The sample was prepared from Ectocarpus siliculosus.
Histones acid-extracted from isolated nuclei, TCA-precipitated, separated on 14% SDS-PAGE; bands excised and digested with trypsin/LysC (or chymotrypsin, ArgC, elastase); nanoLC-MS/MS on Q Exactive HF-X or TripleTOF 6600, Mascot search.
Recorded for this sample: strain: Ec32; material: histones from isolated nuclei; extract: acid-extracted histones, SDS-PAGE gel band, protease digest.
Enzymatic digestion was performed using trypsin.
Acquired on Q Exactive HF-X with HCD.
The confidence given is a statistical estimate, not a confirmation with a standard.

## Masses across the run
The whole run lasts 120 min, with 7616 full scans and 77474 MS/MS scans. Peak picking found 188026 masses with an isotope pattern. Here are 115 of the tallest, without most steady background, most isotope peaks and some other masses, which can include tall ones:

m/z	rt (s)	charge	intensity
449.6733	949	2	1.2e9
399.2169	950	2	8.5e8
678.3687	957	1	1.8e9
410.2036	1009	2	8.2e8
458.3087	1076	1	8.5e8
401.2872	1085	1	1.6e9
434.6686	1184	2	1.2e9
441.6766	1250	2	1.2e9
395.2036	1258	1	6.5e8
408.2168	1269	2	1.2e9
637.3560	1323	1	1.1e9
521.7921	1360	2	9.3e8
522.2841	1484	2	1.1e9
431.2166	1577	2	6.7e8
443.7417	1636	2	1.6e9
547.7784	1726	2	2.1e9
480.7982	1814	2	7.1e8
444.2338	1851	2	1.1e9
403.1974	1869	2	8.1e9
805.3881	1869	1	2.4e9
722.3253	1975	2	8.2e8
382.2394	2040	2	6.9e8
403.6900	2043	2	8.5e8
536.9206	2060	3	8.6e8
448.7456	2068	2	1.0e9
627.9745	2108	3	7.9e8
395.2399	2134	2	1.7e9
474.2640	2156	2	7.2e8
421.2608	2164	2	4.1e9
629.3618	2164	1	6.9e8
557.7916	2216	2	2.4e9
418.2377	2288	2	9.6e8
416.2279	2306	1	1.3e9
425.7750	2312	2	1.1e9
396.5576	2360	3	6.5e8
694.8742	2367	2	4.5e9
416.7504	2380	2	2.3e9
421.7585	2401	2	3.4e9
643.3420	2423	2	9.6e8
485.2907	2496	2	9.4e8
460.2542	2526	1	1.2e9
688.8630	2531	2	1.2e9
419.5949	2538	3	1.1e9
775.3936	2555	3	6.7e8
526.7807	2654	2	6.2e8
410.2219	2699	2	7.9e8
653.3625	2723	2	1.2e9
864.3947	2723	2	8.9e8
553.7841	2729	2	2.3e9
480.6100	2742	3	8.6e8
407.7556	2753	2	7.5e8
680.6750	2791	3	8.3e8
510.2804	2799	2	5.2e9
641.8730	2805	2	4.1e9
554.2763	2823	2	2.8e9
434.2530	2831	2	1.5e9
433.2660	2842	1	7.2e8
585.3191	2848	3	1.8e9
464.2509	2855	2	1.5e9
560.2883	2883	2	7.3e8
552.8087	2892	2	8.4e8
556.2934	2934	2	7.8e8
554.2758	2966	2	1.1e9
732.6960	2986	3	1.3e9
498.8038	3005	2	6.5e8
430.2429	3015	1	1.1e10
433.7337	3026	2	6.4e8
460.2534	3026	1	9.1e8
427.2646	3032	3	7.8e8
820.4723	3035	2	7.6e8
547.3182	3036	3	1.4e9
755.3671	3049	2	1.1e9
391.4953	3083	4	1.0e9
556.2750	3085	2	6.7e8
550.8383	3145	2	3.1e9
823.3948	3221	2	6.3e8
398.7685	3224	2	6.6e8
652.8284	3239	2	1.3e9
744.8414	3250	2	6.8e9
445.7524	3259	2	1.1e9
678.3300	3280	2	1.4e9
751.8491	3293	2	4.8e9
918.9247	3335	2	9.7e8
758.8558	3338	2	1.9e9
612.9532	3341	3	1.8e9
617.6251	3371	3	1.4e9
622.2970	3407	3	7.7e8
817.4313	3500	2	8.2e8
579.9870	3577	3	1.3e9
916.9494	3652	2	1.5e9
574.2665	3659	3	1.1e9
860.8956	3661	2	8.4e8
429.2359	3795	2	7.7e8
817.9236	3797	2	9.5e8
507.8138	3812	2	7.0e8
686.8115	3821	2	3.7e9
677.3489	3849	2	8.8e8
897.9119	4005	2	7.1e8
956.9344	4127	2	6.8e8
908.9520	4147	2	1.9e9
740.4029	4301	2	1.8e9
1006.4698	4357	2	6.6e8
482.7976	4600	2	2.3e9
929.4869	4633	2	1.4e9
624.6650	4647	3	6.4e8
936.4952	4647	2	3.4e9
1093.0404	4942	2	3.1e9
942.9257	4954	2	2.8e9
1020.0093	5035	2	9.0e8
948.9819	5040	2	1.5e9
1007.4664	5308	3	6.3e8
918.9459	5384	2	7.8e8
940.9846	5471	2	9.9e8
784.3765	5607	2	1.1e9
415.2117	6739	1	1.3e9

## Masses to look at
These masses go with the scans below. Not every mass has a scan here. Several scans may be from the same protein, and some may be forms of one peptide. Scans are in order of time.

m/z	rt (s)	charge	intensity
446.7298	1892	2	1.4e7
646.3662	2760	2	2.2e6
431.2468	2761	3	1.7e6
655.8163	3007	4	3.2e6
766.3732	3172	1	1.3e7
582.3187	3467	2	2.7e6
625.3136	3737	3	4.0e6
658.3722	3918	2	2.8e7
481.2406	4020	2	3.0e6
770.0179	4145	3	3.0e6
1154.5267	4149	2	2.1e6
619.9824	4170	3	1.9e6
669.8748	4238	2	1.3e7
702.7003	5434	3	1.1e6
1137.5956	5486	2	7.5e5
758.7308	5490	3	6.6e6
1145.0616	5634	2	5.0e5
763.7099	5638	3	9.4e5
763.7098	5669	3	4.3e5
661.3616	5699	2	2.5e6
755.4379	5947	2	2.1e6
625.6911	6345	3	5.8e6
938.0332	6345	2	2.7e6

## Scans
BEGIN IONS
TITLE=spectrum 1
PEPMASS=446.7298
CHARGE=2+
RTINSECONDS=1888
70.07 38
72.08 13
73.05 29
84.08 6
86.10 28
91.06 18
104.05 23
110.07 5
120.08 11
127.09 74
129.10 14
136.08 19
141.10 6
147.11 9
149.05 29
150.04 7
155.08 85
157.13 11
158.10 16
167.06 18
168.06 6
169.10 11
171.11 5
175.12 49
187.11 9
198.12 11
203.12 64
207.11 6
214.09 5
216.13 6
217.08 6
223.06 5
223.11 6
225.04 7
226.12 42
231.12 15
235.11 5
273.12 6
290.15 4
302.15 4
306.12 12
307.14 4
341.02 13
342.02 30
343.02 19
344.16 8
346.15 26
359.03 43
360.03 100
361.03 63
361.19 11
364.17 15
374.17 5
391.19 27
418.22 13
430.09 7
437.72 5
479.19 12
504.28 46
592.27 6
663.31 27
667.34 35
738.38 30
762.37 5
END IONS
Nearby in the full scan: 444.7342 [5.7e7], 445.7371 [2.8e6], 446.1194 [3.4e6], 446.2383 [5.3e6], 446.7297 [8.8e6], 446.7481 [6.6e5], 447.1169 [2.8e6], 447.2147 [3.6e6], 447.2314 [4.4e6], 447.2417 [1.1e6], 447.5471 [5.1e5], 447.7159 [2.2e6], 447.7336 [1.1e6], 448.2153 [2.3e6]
Leading candidate: GPAYLTDR
Estimated probability: 0.99
Fragment matches:
175.12  y1
290.15  y2
391.19  y3
504.28  y4
667.34  y5
738.38  y6
418.22  y7^2+
155.08  b2
226.12  b3
273.12  y2-NH3
374.17  y3-NH3
127.09  a2
198.12  a3
437.72  prec-H2O^2+
141.10  int(PA-CO)
169.10  int(PA)
207.11  int(AY-CO)
217.08  int(TD)
235.11  int(AY)
70.07  Imm-P
86.10  Imm-L/I
136.08  Imm-Y
Likely co-fragmented peptide: MVAIDGC(+57.02)K, 2+, precursor 447.21. Ions: y1 147.11, b2 231.12, b3 302.15, y2 307.14, y3 364.17, y4 479.19, y5 592.27, y6 663.31

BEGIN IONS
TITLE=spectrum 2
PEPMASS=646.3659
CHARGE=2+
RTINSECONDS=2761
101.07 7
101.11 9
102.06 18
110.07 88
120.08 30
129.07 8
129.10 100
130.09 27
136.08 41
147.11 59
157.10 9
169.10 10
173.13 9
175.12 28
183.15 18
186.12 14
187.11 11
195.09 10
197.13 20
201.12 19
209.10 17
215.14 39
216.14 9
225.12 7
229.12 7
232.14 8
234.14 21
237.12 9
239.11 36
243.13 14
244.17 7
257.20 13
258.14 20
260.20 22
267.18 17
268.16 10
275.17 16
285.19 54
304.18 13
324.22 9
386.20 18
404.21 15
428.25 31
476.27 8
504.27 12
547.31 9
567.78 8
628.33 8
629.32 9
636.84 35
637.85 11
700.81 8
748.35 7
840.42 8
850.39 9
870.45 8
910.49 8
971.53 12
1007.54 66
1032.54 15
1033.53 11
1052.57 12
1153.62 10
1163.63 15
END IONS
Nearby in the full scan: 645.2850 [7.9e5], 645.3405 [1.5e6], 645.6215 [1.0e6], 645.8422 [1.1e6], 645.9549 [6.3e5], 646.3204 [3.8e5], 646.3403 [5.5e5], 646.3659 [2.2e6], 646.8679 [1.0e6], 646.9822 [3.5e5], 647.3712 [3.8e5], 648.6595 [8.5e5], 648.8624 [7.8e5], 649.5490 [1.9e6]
Leading candidate: KGVPSYLASELK
Estimated probability: 0.99
Fragment matches:
147.11  y1
260.20  y2
476.27  y4
547.31  y5
910.49  y8
1007.54  y9
504.27  y9^2+
1163.63  y11
186.12  b2
285.19  b3
1032.54  b10
129.10  y1-H2O
130.09  y1-NH3
169.10  b2-NH3
267.18  b3-H2O
268.16  b3-NH3
101.11  a1
257.20  a3
637.85  prec-NH3^2+
102.06  Imm-E
136.08  Imm-Y

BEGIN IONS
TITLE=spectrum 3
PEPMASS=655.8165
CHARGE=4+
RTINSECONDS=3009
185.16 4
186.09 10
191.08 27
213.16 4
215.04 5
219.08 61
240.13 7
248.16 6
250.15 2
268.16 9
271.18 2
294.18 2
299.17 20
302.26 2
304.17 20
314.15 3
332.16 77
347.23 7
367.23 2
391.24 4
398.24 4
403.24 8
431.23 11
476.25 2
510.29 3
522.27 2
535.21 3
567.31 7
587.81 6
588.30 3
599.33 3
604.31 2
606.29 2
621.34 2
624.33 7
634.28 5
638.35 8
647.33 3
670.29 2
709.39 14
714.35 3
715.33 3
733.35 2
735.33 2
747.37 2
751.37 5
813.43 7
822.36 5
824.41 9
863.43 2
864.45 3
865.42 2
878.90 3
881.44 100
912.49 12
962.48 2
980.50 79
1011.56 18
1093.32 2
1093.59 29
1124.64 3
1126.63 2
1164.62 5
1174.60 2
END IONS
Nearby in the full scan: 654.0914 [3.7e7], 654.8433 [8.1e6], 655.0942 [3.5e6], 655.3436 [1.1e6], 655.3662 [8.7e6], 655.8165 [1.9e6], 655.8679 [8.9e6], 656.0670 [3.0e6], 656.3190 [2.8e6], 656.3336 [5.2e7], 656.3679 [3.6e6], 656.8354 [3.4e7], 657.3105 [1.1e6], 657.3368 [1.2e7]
Leading candidate: RREQNNENDNSASQLLFQVSDR
Estimated probability: 0.60
Other contenders: another sequence or form, 0.40
Fragment matches:
476.25  y4
604.31  y5
751.37  y6
864.45  y7
822.36  b14^2+
878.90  b15^2+
733.35  y6-H2O
1174.60  y10-H2O
587.81  y10-H2O^2+
588.30  y10-NH3^2+
670.29  b11-H2O^2+
Likely co-fragmented peptide: M(+15.99)ALVGDAAGYVTK, 2+, precursor 656.33. Ions: b2 219.08, y2 248.16, b3 332.16, y3 347.23, b4 431.23, y4 510.29, y5 567.31, y6 638.35, y7 709.39, y8 824.41, y9 881.44, y10 980.50, y11 1093.59, y12 1164.62

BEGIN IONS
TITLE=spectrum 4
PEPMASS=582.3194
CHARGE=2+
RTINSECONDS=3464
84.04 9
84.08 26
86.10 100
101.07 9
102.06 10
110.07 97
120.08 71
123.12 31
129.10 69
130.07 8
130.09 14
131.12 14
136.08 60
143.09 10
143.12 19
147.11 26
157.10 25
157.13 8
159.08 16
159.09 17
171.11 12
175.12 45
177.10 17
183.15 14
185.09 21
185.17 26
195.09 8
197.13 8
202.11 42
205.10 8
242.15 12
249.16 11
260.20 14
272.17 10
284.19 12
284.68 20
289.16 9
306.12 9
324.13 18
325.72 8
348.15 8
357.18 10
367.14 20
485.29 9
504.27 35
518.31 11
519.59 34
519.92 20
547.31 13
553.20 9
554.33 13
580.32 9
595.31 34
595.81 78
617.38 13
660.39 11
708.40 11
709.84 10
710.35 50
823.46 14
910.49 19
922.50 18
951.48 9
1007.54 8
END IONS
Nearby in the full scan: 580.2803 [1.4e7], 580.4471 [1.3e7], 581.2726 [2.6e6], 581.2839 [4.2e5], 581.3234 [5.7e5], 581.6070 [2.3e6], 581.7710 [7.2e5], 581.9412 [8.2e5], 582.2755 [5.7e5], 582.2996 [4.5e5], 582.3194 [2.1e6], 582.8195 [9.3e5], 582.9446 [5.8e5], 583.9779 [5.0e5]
Compared with scan 2, the neutral mass is about 128.09 Da lighter. Recurring here: that scan's y1, y2, y5, y8, y9 and y9^2+. Moved by the same mass: that scan's b3 to 157.10 (b2 here).
Leading candidate: GVPSYLASELK
Estimated probability: 0.99
Fragment matches:
147.11  y1
260.20  y2
547.31  y5
660.39  y6
823.46  y7
910.49  y8
1007.54  y9
504.27  y9^2+
157.10  b2
130.09  y1-NH3
129.10  a2
348.15  int(PSY)
84.04  Imm-E-H2O
84.08  Imm-K-NH3
86.10  Imm-L/I
102.06  Imm-E
136.08  Imm-Y

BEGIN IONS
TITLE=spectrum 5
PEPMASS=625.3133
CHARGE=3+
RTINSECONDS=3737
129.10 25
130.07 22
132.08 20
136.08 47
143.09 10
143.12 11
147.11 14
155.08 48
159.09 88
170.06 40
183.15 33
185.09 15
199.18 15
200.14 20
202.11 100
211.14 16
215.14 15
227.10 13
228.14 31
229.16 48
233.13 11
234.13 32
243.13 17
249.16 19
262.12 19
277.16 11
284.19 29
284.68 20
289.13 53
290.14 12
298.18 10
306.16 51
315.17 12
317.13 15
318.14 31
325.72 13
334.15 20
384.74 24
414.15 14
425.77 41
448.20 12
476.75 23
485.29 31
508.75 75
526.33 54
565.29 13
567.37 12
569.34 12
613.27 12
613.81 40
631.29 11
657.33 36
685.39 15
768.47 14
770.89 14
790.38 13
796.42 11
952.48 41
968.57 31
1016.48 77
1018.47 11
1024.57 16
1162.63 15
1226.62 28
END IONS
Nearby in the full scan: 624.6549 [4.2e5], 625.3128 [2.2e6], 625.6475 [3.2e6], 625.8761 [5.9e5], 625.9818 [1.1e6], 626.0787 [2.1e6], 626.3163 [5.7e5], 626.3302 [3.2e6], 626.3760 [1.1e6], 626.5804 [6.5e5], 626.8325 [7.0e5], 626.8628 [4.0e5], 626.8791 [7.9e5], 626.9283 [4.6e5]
Leading candidate: WFNLSPLPENM(+15.99)RPEK
Estimated probability: 0.99
Fragment matches:
147.11  y1
790.38  y6
1016.48  y8
508.75  y8^2+
565.29  y9^2+
1226.62  y10
613.81  y10^2+
657.33  y11^2+
770.89  y13^2+
334.15  b2
448.20  b3
129.10  y1-H2O
952.48  y8-CH4SO
476.75  y8-CH4SO^2+
1162.63  y10-CH4SO
631.29  b5-NH3
306.16  a2
298.18  int(LSP)
315.17  int(NLS)
159.09  Imm-W

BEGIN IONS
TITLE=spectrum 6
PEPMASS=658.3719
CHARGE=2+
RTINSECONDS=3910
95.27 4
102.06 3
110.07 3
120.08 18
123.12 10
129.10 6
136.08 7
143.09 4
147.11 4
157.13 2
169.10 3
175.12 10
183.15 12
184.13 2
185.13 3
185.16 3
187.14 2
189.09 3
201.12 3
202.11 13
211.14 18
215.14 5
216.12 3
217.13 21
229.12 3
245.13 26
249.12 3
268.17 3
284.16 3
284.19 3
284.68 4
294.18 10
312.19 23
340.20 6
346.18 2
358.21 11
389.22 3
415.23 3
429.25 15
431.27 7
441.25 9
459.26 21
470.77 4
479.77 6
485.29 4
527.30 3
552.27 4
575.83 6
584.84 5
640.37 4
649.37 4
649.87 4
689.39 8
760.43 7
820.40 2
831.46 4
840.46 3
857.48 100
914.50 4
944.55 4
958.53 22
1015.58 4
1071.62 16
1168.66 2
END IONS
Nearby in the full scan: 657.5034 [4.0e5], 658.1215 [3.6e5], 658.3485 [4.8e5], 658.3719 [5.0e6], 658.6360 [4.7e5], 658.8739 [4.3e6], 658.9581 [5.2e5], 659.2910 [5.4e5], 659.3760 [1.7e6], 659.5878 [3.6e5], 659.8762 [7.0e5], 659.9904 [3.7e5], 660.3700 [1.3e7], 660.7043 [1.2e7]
Leading candidate: FPLTPAGSGSLIR
Estimated probability: 0.99
Fragment matches:
175.12  y1
689.39  y7
760.43  y8
857.48  y9
429.25  y9^2+
958.53  y10
479.77  y10^2+
1071.62  y11
1168.66  y12
584.84  y12^2+
245.13  b2
358.21  b3
459.26  b4
840.46  y9-NH3
470.77  y10-H2O^2+
527.30  y11-H2O^2+
575.83  y12-H2O^2+
340.20  b3-H2O
441.25  b4-H2O
217.13  a2
431.27  a4
649.37  prec-H2O^2+
169.10  int(PA)
183.15  int(PL-CO)
187.14  int(LT-CO)
201.12  int(SL)
211.14  int(PL)
215.14  int(LT)
294.18  int(PLT-H2O)
312.19  int(PLT)
120.08  Imm-F
649.87  prec-H2O^2+ isotope
Likely co-fragmented peptide: TSIALDTIINQK, 2+, precursor 658.87. Ions: y1 147.11, b2 189.09, y3 389.22, y7 831.46, y8 944.55, y9 1015.58

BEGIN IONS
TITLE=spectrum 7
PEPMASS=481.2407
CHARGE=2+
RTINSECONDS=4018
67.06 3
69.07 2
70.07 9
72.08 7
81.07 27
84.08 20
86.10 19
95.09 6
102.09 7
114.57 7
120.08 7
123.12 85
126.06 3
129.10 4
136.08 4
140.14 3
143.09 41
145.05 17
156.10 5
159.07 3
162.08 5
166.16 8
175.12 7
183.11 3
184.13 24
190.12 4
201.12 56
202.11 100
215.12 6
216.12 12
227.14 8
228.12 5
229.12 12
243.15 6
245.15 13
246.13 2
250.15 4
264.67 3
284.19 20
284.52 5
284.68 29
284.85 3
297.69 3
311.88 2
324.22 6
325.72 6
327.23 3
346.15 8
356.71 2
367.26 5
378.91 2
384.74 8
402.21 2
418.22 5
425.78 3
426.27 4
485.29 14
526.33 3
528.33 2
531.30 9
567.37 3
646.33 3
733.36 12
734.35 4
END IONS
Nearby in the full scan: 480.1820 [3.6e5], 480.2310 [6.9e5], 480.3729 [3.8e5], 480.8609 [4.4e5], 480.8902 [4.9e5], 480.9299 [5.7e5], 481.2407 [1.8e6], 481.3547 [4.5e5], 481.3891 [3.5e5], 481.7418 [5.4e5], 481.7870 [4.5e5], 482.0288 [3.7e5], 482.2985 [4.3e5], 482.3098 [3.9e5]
Leading candidate: DLSDLGWR
Estimated probability: 0.99
Fragment matches:
175.12  y1
418.22  y3
531.30  y4
646.33  y5
733.36  y6
229.12  b2
201.12  a2
86.10  Imm-L/I

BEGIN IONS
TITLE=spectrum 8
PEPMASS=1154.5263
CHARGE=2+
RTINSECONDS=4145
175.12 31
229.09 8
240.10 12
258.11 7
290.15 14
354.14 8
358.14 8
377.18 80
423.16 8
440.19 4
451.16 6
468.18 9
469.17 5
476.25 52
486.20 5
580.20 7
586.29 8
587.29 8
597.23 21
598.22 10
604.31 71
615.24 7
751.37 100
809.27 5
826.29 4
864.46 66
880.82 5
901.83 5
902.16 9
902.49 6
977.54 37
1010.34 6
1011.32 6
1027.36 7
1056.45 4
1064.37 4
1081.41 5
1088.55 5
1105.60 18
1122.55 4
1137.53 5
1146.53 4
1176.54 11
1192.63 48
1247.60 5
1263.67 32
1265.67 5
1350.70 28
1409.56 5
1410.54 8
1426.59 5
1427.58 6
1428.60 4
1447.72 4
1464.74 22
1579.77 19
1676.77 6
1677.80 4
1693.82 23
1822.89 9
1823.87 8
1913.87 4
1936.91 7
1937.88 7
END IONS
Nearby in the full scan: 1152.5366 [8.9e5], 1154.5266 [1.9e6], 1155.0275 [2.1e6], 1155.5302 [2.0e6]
Leading candidate: EQNNENDNSASQLLFQVSDR
Estimated probability: 0.99
Fragment matches:
175.12  y1
290.15  y2
377.18  y3
476.25  y4
604.31  y5
751.37  y6
864.46  y7
977.54  y8
1105.60  y9
1192.63  y10
1263.67  y11
1350.70  y12
1464.74  y13
1579.77  y14
1693.82  y15
1936.91  y17
258.11  b2
486.20  b4
615.24  b5
586.29  y5-H2O
1447.72  y13-NH3
240.10  b2-H2O
354.14  b3-H2O
468.18  b4-H2O
469.17  b4-NH3
597.23  b5-H2O
826.29  b7-H2O
1426.59  b13-H2O
1427.58  b13-NH3
1913.87  b17-H2O
229.09  int(NN)
358.14  int(NNE)

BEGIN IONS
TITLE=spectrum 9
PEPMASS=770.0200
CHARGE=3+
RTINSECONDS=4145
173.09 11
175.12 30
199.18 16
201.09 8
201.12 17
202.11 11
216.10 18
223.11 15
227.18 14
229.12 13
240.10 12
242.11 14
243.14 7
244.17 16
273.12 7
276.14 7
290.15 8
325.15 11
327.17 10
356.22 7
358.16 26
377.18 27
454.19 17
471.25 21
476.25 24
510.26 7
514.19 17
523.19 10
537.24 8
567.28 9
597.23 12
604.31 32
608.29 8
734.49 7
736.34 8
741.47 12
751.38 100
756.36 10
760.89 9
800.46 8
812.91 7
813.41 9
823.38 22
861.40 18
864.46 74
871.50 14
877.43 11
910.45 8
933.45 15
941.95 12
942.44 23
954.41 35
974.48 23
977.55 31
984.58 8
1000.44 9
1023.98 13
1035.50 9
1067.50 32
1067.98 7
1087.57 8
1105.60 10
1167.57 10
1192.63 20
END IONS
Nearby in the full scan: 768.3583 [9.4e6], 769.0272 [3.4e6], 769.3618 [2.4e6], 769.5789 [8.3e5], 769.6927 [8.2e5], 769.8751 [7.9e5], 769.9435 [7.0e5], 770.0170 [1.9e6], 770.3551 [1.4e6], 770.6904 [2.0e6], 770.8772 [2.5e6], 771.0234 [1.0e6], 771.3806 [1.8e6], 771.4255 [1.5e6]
The same neutral mass as scan 8, in a different charge state and at about the same time. Recurring here: that scan's y3, y4, y5, y6, y7, y8, y9 and y10.
Leading candidate: EQNNENDNSASQLLFQVSDR
Estimated probability: 0.99
Fragment matches:
175.12  y1
290.15  y2
377.18  y3
476.25  y4
604.31  y5
751.38  y6
864.46  y7
977.55  y8
1105.60  y9
1192.63  y10
273.12  y2-NH3
240.10  b2-H2O
597.23  b5-H2O

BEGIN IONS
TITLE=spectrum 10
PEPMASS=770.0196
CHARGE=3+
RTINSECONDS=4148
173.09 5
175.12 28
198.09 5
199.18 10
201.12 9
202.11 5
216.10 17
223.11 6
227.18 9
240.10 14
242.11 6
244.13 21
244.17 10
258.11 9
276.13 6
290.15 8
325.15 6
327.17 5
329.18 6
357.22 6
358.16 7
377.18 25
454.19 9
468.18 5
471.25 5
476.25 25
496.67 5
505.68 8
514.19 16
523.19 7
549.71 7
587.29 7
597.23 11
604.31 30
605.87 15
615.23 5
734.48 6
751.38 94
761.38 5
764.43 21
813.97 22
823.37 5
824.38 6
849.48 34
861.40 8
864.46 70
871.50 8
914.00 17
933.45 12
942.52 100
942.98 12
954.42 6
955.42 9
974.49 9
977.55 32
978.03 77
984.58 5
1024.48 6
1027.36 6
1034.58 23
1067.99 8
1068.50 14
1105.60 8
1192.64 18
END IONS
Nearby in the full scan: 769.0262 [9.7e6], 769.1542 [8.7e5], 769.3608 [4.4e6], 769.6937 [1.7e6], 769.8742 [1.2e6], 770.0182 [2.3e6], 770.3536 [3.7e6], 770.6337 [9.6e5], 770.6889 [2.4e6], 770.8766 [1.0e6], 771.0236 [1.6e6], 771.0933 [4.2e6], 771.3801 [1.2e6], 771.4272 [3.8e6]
Same neutral mass as scan 8, at another charge and at about the same time. The peaks in common include that scan's y3, y4, y5, y6, y7, y8, y9 and y10.
Leading candidate: EQNNENDNSASQLLFQVSDR
Estimated probability: 0.99
Fragment matches:
175.12  y1
290.15  y2
377.18  y3
476.25  y4
604.31  y5
751.38  y6
864.46  y7
977.55  y8
1105.60  y9
1192.64  y10
258.11  b2
615.23  b5
240.10  b2-H2O
468.18  b4-H2O
597.23  b5-H2O
329.18  int(SQL)

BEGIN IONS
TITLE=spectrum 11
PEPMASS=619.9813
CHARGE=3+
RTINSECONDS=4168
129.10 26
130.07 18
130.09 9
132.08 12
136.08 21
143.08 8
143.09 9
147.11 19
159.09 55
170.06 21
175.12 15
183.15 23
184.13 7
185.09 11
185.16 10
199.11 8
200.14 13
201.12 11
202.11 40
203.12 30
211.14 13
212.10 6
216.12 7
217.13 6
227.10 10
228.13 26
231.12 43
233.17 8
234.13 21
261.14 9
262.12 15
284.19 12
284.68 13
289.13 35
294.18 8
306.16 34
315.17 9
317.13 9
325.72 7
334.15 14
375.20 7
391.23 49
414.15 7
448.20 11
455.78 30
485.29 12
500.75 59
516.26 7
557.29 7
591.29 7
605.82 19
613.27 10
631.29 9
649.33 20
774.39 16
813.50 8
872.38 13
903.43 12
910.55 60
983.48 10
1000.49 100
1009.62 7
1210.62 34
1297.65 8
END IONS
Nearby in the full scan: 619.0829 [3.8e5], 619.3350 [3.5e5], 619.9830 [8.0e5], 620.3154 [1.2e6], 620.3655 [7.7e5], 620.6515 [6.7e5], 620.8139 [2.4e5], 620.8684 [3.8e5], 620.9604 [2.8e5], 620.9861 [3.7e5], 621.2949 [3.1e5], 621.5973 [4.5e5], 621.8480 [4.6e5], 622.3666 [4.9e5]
Against scan 5, the neutral mass is about 16.00 Da lighter. Shared peaks include that scan's b2, b3 and y1. Moved by the same mass, divided by the ion's charge: that scan's y6 to 774.39, y8 to 1000.49, y8^2+ to 500.75, y9^2+ to 557.29, y10 to 1210.62.
Leading candidate: WFNLSPLPENMRPEK
Estimated probability: 0.99
Fragment matches:
147.11  y1
774.39  y6
903.43  y7
1000.49  y8
500.75  y8^2+
557.29  y9^2+
1210.62  y10
605.82  y10^2+
1297.65  y11
649.33  y11^2+
334.15  b2
448.20  b3
129.10  y1-H2O
130.09  y1-NH3
631.29  b5-NH3
306.16  a2
315.17  int(NLS)
375.20  int(FNL)
159.09  Imm-W

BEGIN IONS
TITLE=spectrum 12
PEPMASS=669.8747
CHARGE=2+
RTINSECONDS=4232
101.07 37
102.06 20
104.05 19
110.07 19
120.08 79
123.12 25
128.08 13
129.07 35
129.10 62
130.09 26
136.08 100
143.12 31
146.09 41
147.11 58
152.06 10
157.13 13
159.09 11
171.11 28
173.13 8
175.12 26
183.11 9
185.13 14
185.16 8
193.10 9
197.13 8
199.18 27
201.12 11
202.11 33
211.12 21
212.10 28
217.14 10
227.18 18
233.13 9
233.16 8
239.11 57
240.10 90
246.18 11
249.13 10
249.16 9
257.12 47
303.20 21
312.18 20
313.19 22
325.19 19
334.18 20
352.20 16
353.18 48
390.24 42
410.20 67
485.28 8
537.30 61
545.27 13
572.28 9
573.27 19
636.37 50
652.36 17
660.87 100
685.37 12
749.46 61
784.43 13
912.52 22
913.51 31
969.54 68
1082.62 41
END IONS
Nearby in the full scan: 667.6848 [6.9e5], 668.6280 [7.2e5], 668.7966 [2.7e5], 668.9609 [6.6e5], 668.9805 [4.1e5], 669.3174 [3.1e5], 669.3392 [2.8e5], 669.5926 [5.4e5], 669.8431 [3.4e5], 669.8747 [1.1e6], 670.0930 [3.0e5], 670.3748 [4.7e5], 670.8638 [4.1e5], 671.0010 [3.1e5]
Leading candidate: QQLGYLVFSGVK
Estimated probability: 0.99
Fragment matches:
147.11  y1
246.18  y2
303.20  y3
390.24  y4
537.30  y5
636.37  y6
749.46  y7
912.52  y8
969.54  y9
1082.62  y10
257.12  b2
129.10  y1-H2O
130.09  y1-NH3
239.11  b2-H2O
240.10  b2-NH3
352.20  b3-H2O
353.18  b3-NH3
410.20  b4-NH3
572.28  b5-H2O
573.27  b5-NH3
685.37  b6-H2O
784.43  b7-H2O
101.07  a1
660.87  prec-H2O^2+
143.12  int(LG-CO)
171.11  int(LG)
334.18  int(LGY)
120.08  Imm-F
136.08  Imm-Y

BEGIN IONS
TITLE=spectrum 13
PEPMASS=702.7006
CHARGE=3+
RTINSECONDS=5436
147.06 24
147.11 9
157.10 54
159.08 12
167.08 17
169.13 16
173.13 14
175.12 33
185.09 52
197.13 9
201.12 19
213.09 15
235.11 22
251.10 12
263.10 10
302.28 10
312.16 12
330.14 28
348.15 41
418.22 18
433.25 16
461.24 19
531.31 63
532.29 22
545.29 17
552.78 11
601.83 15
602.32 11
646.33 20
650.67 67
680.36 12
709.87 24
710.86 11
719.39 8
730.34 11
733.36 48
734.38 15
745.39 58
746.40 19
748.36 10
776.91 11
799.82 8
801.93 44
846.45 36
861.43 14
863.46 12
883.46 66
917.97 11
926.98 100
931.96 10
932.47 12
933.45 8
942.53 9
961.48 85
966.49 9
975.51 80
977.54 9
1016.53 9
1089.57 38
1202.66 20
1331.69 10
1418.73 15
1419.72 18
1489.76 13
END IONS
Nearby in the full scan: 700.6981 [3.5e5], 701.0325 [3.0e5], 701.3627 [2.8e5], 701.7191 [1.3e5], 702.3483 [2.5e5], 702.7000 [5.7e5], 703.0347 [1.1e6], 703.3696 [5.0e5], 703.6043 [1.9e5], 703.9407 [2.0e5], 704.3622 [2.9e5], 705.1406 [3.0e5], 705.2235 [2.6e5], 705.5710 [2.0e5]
Compared with scan 4, this peptide measures about 942.46 Da heavier. The peaks in common include scan 4's b2. Shifted by that mass, divided by the ion's charge: scan 4's y1 to 1089.57 (y9 here), y2 to 1202.66 (y10 here), y5 to 1489.76 (y13 here), y9^2+ to 975.51 (y17^2+ here).
Leading candidate: GVPSYLASELKDLSDLGWR
Estimated probability: 0.99
Fragment matches:
175.12  y1
418.22  y3
531.31  y4
646.33  y5
733.36  y6
846.45  y7
961.48  y8
1089.57  y9
545.29  y9^2+
1202.66  y10
601.83  y10^2+
1331.69  y11
1418.73  y12
709.87  y12^2+
1489.76  y13
745.39  y13^2+
801.93  y14^2+
883.46  y15^2+
926.98  y16^2+
975.51  y17^2+
650.67  y17^3+
157.10  b2
966.49  b18^2+
917.97  y16-H2O^2+
1016.53  y18-NH3^2+
159.08  int(AS)
167.08  int(PS-H2O)
169.13  int(VP-CO)
173.13  int(LS-CO)
185.09  int(PS)
197.13  int(VP)
201.12  int(LS)
251.10  int(SY)
330.14  int(PSY-H2O)
348.15  int(PSY)
461.24  int(PSYL)

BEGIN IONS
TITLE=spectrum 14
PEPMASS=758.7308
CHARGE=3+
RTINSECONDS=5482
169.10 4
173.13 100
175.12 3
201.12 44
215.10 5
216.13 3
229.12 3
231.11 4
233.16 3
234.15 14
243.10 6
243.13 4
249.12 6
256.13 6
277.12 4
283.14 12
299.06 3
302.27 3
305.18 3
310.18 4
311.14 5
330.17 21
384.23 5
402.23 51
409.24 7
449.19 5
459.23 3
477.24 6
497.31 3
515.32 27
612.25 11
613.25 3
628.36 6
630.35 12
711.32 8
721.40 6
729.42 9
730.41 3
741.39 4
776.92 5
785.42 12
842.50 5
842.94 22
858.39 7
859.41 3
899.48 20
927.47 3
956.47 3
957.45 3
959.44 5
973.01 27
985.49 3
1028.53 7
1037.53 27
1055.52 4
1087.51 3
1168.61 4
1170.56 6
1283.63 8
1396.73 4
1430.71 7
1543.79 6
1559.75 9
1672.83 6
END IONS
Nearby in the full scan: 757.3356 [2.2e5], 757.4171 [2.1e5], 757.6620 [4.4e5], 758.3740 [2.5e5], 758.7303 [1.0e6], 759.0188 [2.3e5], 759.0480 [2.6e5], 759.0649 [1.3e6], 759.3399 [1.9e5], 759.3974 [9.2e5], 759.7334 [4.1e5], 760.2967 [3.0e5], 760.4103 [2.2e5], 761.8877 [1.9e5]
Leading candidate: SLEFLDQWRQELVDLPASK
Estimated probability: 0.99
Fragment matches:
234.15  y2
305.18  y3
402.23  y4
515.32  y5
630.35  y6
729.42  y7
842.50  y8
628.36  y11^2+
721.40  y12^2+
785.42  y13^2+
842.94  y14^2+
899.48  y15^2+
973.01  y16^2+
1037.53  y17^2+
201.12  b2
330.17  b3
477.24  b4
216.13  y2-H2O
384.23  y4-H2O
497.31  y5-H2O
776.92  y13-NH3^2+
1028.53  y17-H2O^2+
459.23  b4-H2O
173.13  a2
169.10  int(PA)
215.10  int(VD)
229.12  int(LD)
243.13  int(LE)
249.12  int(EF-CO)
256.13  int(PAS)
277.12  int(EF)

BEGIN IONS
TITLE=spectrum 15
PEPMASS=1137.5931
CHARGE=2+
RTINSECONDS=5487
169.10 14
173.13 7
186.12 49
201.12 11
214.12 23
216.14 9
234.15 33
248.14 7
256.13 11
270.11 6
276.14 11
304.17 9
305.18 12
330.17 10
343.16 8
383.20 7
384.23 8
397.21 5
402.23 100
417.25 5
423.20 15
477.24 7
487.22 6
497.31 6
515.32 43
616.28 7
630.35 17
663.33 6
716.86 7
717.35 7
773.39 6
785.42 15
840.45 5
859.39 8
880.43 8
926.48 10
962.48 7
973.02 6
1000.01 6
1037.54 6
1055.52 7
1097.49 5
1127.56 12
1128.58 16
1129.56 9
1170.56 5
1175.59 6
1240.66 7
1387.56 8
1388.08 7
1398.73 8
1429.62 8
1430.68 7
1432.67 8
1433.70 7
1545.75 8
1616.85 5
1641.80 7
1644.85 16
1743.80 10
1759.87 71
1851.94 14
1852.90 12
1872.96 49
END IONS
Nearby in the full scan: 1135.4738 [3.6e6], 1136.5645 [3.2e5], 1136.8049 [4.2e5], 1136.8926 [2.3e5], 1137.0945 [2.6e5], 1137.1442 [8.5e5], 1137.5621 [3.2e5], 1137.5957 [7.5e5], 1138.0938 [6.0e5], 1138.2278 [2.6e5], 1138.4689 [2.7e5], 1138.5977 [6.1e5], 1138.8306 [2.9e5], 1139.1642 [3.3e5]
The same neutral mass as scan 14, at another charge and at about the same time. Shared peaks include scan 14's y2, y3, y4, y5, y6, y13^2+, y16^2+ and y17^2+.
Leading candidate: SLEFLDQWRQELVDLPASK
Estimated probability: 0.99
Fragment matches:
234.15  y2
305.18  y3
402.23  y4
515.32  y5
630.35  y6
785.42  y13^2+
973.02  y16^2+
1037.54  y17^2+
201.12  b2
330.17  b3
477.24  b4
1175.59  b9
1432.67  b11
716.86  b11^2+
1545.75  b12
773.39  b12^2+
1644.85  b13
1759.87  b14
880.43  b14^2+
1872.96  b15
216.14  y2-H2O
384.23  y4-H2O
497.31  y5-H2O
1055.52  b18-H2O^2+
173.13  a2
1616.85  a13
1128.58  prec-H2O^2+
169.10  int(PA)
256.13  int(PAS)
717.35  b11^2+ isotope

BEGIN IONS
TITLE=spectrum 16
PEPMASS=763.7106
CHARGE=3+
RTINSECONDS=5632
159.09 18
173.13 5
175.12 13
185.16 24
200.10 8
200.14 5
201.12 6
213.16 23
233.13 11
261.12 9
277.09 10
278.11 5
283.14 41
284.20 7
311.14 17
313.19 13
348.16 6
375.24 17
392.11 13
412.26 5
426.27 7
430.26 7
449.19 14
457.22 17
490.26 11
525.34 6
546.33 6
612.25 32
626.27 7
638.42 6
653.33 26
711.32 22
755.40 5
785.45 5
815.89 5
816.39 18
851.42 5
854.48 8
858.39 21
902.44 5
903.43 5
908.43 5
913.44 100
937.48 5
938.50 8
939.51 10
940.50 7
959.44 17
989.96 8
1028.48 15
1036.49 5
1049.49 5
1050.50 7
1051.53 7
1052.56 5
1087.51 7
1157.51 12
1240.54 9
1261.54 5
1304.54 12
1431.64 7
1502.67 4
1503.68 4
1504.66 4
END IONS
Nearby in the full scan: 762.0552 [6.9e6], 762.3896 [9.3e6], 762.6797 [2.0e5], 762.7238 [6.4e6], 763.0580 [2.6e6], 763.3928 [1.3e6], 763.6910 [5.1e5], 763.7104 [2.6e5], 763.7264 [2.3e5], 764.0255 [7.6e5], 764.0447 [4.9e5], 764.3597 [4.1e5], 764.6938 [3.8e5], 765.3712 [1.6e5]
Leading candidate: VLAQLLM(+15.99)SIM(+15.99)EDPYYDSLR
Estimated probability: 0.99
Fragment matches:
175.12  y1
375.24  y3
490.26  y4
653.33  y5
816.39  y6
913.44  y7
457.22  y7^2+
1028.48  y8
1157.51  y9
1304.54  y10
1504.66  y12
213.16  b2
284.20  b3
412.26  b4
525.34  b5
638.42  b6
785.45  b7
1240.54  y10-CH4SO
854.48  b8-H2O
185.16  a2
173.13  int(SI-CO)
200.10  int(AQ)
201.12  int(SI)
261.12  int(LM(+15.99))
277.09  int(M(+15.99)E)
313.19  int(LAQ)
348.16  int(LM(+15.99)S)
392.11  int(M(+15.99)ED)
426.27  int(LAQL)

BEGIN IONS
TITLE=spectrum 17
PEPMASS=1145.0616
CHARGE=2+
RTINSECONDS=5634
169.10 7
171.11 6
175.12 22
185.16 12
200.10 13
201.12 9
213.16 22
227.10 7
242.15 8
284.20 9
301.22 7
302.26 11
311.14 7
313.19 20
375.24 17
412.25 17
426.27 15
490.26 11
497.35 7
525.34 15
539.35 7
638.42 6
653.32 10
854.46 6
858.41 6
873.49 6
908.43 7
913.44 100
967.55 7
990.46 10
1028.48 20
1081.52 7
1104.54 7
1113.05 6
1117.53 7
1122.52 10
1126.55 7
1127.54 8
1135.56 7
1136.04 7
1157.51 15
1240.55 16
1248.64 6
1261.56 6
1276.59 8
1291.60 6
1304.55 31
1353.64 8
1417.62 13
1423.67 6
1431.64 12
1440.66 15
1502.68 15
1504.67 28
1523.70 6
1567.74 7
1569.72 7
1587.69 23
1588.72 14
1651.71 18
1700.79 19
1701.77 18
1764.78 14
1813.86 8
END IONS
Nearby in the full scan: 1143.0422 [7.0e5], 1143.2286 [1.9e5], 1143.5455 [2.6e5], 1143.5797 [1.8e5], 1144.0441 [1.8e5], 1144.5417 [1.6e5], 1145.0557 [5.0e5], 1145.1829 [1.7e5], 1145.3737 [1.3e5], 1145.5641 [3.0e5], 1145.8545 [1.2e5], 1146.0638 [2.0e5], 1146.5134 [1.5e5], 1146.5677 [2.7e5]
The same neutral mass as scan 16, at another charge and at about the same time. Recurring here: scan 16's y3, y4, y5, y7, y8, y9, y10 and y12.
Leading candidate: VLAQLLM(+15.99)SIM(+15.99)EDPYYDSLR
Estimated probability: 0.99
Fragment matches:
175.12  y1
375.24  y3
490.26  y4
653.32  y5
913.44  y7
1028.48  y8
1157.51  y9
1304.55  y10
1417.62  y11
1504.67  y12
1651.71  y13
1764.78  y14
213.16  b2
284.20  b3
412.25  b4
525.34  b5
638.42  b6
1240.55  y10-CH4SO
1353.64  y11-CH4SO
1440.66  y12-CH4SO
1700.79  y14-CH4SO
1813.86  y15-CH4SO
967.55  b9-H2O
185.16  a2
497.35  a5
1113.05  prec-CH4SO^2+
1136.04  prec-H2O^2+
200.10  int(AQ)
201.12  int(SI)
242.15  int(QL)
313.19  int(LAQ)
426.27  int(LAQL)

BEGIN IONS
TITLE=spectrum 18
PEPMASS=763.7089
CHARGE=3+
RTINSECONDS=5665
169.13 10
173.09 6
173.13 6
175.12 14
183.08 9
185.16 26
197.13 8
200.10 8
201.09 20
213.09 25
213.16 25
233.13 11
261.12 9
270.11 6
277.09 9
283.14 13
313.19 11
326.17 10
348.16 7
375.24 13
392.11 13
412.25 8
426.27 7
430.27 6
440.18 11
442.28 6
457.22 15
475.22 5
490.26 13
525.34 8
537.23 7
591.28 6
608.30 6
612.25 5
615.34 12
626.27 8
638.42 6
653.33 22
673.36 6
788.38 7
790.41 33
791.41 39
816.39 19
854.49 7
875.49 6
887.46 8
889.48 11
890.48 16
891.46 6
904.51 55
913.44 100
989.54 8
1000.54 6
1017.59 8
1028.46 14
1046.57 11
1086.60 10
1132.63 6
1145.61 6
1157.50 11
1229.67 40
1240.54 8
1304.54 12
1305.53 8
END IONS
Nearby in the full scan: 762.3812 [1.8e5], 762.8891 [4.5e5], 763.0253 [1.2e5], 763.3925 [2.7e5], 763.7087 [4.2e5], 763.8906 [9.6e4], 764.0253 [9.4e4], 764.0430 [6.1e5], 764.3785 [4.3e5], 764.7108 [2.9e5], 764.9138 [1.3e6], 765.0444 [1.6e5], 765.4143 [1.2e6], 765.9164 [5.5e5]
Same neutral mass as scan 17, in a different charge state. The peaks in common include that scan's b6, y1, y3, y4, y5, y7, y8 and y10.
Leading candidate: VLAQLLM(+15.99)SIM(+15.99)EDPYYDSLR
Estimated probability: 0.99
Fragment matches:
175.12  y1
375.24  y3
490.26  y4
653.33  y5
816.39  y6
913.44  y7
457.22  y7^2+
1028.46  y8
1304.54  y10
213.16  b2
412.25  b4
525.34  b5
638.42  b6
1240.54  y10-CH4SO
185.16  a2
313.19  int(LAQ)
348.16  int(LM(+15.99)S)
392.11  int(M(+15.99)ED)
426.27  int(LAQL)

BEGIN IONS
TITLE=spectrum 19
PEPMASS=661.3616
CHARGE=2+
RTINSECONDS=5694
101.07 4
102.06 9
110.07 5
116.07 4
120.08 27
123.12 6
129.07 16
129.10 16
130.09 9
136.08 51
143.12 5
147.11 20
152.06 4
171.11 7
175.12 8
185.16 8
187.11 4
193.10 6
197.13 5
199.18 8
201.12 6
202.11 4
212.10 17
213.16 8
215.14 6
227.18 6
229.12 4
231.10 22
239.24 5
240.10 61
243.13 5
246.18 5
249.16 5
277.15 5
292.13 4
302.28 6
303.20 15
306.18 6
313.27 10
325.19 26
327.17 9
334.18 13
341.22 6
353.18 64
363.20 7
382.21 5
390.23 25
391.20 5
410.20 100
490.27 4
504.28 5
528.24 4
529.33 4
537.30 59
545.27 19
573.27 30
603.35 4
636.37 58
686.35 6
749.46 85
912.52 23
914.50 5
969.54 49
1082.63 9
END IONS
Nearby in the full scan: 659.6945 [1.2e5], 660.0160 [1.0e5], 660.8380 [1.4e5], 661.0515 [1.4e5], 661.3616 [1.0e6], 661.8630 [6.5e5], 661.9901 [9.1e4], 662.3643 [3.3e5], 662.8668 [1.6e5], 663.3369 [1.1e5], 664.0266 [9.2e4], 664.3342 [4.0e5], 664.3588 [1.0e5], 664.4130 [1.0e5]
Against scan 12, the neutral mass is about 17.03 Da lighter. The peaks in common include scan 12's y3, y4, y5, y6, y7, y8, y9 and y10. Moved by the same mass: scan 12's b2 to 240.10.
Leading candidate: (-17.03)-QQLGYLVFSGVK
Estimated probability: 0.99
Fragment matches:
147.11  y1
246.18  y2
303.20  y3
390.23  y4
537.30  y5
636.37  y6
749.46  y7
912.52  y8
969.54  y9
1082.63  y10
240.10  b2
353.18  b3
410.20  b4
573.27  b5
686.35  b6
129.10  y1-H2O
130.09  y1-NH3
212.10  a2
325.19  a3
382.21  a4
545.27  a5
143.12  int(LG-CO)
171.11  int(LG)
185.16  int(LV-CO)
213.16  int(LV)
249.16  int(YL-CO)
277.15  int(YL)
292.13  int(FSG)
334.18  int(LGY)
391.20  int(VFSG)
101.07  Imm-Q
120.08  Imm-F
136.08  Imm-Y

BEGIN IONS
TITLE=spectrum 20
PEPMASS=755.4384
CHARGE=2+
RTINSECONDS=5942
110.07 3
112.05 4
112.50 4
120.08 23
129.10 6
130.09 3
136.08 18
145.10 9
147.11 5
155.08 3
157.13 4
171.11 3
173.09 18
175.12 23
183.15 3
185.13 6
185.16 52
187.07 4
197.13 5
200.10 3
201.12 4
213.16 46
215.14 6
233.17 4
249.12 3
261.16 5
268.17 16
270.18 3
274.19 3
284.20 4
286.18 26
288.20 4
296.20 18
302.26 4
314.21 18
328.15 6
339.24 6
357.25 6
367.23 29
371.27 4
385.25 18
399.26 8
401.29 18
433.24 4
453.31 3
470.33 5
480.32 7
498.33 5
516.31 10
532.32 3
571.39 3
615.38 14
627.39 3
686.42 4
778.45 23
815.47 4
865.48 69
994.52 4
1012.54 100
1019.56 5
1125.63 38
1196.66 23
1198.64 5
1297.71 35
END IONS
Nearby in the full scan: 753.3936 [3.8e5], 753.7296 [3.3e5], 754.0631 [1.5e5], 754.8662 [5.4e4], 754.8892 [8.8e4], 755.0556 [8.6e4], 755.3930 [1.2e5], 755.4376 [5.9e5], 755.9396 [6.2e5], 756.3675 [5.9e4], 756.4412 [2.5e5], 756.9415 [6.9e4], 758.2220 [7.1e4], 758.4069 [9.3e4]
Leading candidate: VLTALFSYVDLIR
Estimated probability: 0.99
Fragment matches:
175.12  y1
288.20  y2
401.29  y3
516.31  y4
615.38  y5
778.45  y6
865.48  y7
433.24  y7^2+
1012.54  y8
1125.63  y9
1196.66  y10
1297.71  y11
213.16  b2
314.21  b3
385.25  b4
498.33  b5
296.20  b3-H2O
367.23  b4-H2O
480.32  b5-H2O
627.39  b6-H2O
185.16  a2
357.25  a4
470.33  a5
145.10  int(TA-CO)
155.08  int(TA-H2O)
157.13  int(AL-CO)
173.09  int(TA)
185.13  int(AL)
197.13  int(LT-H2O)
215.14  int(LT)
233.17  int(LF-CO)
261.16  int(LF)
268.17  int(LTA-H2O)
286.18  int(LTA)
399.26  int(LTAL)
120.08  Imm-F
136.08  Imm-Y

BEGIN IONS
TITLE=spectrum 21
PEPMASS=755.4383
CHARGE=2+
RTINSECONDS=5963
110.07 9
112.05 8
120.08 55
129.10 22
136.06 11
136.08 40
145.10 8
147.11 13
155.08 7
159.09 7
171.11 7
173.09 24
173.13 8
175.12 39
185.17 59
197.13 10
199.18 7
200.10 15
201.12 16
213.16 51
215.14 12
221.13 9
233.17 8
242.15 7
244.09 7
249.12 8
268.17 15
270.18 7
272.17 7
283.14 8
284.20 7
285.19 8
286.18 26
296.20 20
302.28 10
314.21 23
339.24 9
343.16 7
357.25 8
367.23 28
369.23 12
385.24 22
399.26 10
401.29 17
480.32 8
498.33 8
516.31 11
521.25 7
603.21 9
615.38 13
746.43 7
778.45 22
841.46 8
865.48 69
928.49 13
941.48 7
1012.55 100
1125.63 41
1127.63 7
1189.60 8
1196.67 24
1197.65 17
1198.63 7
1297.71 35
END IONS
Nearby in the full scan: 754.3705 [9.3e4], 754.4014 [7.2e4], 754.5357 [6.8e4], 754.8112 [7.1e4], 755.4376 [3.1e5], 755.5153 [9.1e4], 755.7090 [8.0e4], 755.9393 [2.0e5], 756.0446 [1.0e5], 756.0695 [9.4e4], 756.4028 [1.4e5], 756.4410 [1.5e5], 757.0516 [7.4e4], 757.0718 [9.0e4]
Same precursor as scan 20 and at about the same time. The peaks in common include that scan's y4, y5, y6, y7, y8, y9, y10 and y11.
Leading candidate: VLTALFSYVDLIR
Estimated probability: 0.99
Fragment matches:
175.12  y1
401.29  y3
516.31  y4
615.38  y5
778.45  y6
865.48  y7
1012.55  y8
1125.63  y9
1196.67  y10
1297.71  y11
213.16  b2
314.21  b3
385.24  b4
498.33  b5
296.20  b3-H2O
367.23  b4-H2O
480.32  b5-H2O
185.17  a2
357.25  a4
746.43  prec-H2O^2+
145.10  int(TA-CO)
155.08  int(TA-H2O)
173.09  int(TA)
197.13  int(LT-H2O)
215.14  int(LT)
268.17  int(LTA-H2O)
286.18  int(LTA)
399.26  int(LTAL)
120.08  Imm-F
136.08  Imm-Y

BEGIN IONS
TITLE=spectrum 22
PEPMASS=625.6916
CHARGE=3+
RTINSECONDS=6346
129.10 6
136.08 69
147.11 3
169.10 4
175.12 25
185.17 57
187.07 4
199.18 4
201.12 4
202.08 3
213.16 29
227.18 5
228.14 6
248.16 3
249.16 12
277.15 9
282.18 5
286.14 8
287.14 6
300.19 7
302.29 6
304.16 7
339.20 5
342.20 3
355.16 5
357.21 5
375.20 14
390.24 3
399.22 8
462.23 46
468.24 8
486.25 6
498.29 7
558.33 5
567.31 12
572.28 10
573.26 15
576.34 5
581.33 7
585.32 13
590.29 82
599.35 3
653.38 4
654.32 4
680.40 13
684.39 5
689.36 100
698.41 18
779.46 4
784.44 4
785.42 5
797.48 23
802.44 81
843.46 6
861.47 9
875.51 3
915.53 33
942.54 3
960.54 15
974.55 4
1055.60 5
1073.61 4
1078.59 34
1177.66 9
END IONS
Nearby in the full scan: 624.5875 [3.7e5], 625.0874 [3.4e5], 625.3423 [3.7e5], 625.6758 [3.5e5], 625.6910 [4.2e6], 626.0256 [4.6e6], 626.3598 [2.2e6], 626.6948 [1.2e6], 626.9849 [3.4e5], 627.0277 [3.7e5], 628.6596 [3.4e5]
Leading candidate: IVEGVSLVYLLVQSAER
Estimated probability: 0.99
Fragment matches:
175.12  y1
304.16  y2
375.20  y3
462.23  y4
590.29  y5
689.36  y6
802.44  y7
915.53  y8
1078.59  y9
1177.66  y10
213.16  b2
342.20  b3
399.22  b4
498.29  b5
585.32  b6
698.41  b7
797.48  b8
960.54  b9
287.14  y2-NH3
572.28  y5-H2O
573.26  y5-NH3
567.31  b6-H2O
680.40  b7-H2O
779.46  b8-H2O
942.54  b9-H2O
185.17  a2
187.07  int(EG)
199.18  int(LL-CO)
201.12  int(SL)
227.18  int(LL)
228.14  int(VQ)
249.16  int(YL-CO)
277.15  int(YL)
282.18  int(VSL-H2O)
286.14  int(VEG)
300.19  int(VSL)
357.21  int(GVSL)
390.24  int(YLL)
136.08  Imm-Y

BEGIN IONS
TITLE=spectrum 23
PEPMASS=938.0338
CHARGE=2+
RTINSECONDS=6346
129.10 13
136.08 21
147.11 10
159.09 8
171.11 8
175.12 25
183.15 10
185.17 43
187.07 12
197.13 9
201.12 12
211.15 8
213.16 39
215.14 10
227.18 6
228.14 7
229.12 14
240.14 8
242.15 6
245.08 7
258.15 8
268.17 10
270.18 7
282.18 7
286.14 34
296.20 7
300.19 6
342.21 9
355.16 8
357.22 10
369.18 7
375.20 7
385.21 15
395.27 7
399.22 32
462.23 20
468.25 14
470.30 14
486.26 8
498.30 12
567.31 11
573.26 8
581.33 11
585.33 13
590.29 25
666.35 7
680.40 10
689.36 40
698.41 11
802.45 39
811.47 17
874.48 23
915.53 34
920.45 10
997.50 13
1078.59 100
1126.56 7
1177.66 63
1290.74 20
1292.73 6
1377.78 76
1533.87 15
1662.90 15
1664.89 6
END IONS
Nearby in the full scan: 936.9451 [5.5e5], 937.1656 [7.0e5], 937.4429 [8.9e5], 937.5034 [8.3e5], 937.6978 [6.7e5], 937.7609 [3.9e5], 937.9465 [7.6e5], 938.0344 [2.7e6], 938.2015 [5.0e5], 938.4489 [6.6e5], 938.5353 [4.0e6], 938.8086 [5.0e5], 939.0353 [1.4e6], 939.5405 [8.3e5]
Same neutral mass as scan 22, in a different charge state and at about the same time. The peaks in common include scan 22's y3, y4, y5, y6, y7, y8, y9 and y10.
Leading candidate: IVEGVSLVYLLVQSAER
Estimated probability: 0.99
Fragment matches:
175.12  y1
375.20  y3
462.23  y4
590.29  y5
689.36  y6
802.45  y7
915.53  y8
1078.59  y9
1177.66  y10
1290.74  y11
1377.78  y12
1533.87  y14
1662.90  y15
213.16  b2
342.21  b3
399.22  b4
498.30  b5
585.33  b6
698.41  b7
573.26  y5-NH3
567.31  b6-H2O
680.40  b7-H2O
185.17  a2
470.30  a5
187.07  int(EG)
201.12  int(SL)
227.18  int(LL)
228.14  int(VQ)
229.12  int(VE)
282.18  int(VSL-H2O)
286.14  int(VEG)
300.19  int(VSL)
357.22  int(GVSL)
385.21  int(VEGV)
136.08  Imm-Y

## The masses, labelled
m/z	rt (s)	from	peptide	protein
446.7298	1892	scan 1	GPAYLTDR	Insulysin (D8LRX2)
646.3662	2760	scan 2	KGVPSYLASELK	Insulysin (D8LRX2)
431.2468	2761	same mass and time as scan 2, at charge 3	KGVPSYLASELK	Insulysin (D8LRX2)
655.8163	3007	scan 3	RREQNNENDNSASQLLFQVSDR (uncertain)	Insulysin (D8LRX2), if the peptide is right
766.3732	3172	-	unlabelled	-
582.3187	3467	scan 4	GVPSYLASELK	Insulysin (D8LRX2)
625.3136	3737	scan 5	WFNLSPLPENM(+15.99)RPEK	Insulysin (D8LRX2)
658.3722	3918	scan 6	FPLTPAGSGSLIR	Insulysin (D8LRX2)
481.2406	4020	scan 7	DLSDLGWR	Insulysin (D8LRX2)
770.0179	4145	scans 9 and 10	EQNNENDNSASQLLFQVSDR	Insulysin (D8LRX2)
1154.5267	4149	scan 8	EQNNENDNSASQLLFQVSDR	Insulysin (D8LRX2)
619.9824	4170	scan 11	WFNLSPLPENMRPEK	Insulysin (D8LRX2)
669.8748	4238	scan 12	QQLGYLVFSGVK	Insulysin (D8LRX2)
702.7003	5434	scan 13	GVPSYLASELKDLSDLGWR	Insulysin (D8LRX2)
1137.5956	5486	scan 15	SLEFLDQWRQELVDLPASK	Insulysin (D8LRX2)
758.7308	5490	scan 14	SLEFLDQWRQELVDLPASK	Insulysin (D8LRX2)
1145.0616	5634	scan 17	VLAQLLM(+15.99)SIM(+15.99)EDPYYDSLR	Insulysin (D8LRX2)
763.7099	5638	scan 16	VLAQLLM(+15.99)SIM(+15.99)EDPYYDSLR	Insulysin (D8LRX2)
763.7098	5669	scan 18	VLAQLLM(+15.99)SIM(+15.99)EDPYYDSLR	Insulysin (D8LRX2)
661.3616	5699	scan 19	(-17.03)-QQLGYLVFSGVK	Insulysin (D8LRX2)
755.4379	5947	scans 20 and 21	VLTALFSYVDLIR	Insulysin (D8LRX2)
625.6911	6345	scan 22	IVEGVSLVYLLVQSAER	Insulysin (D8LRX2)
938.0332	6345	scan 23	IVEGVSLVYLLVQSAER	Insulysin (D8LRX2)

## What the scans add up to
- Scans 1, 2, 4, 5, 6, 7, 8, 9, 10, 11, 12, 13, 14, 15, 16, 17, 18, 19, 20, 21, 22 and 23: 13 peptides of Insulysin (Esi_0007_0230, D8LRX2). These scans cover residues 482-494, 496-515, 551-565, 570-582, 585-604, 610-628 and 631-686 of its 805 residues. Scan 3 may belong here too.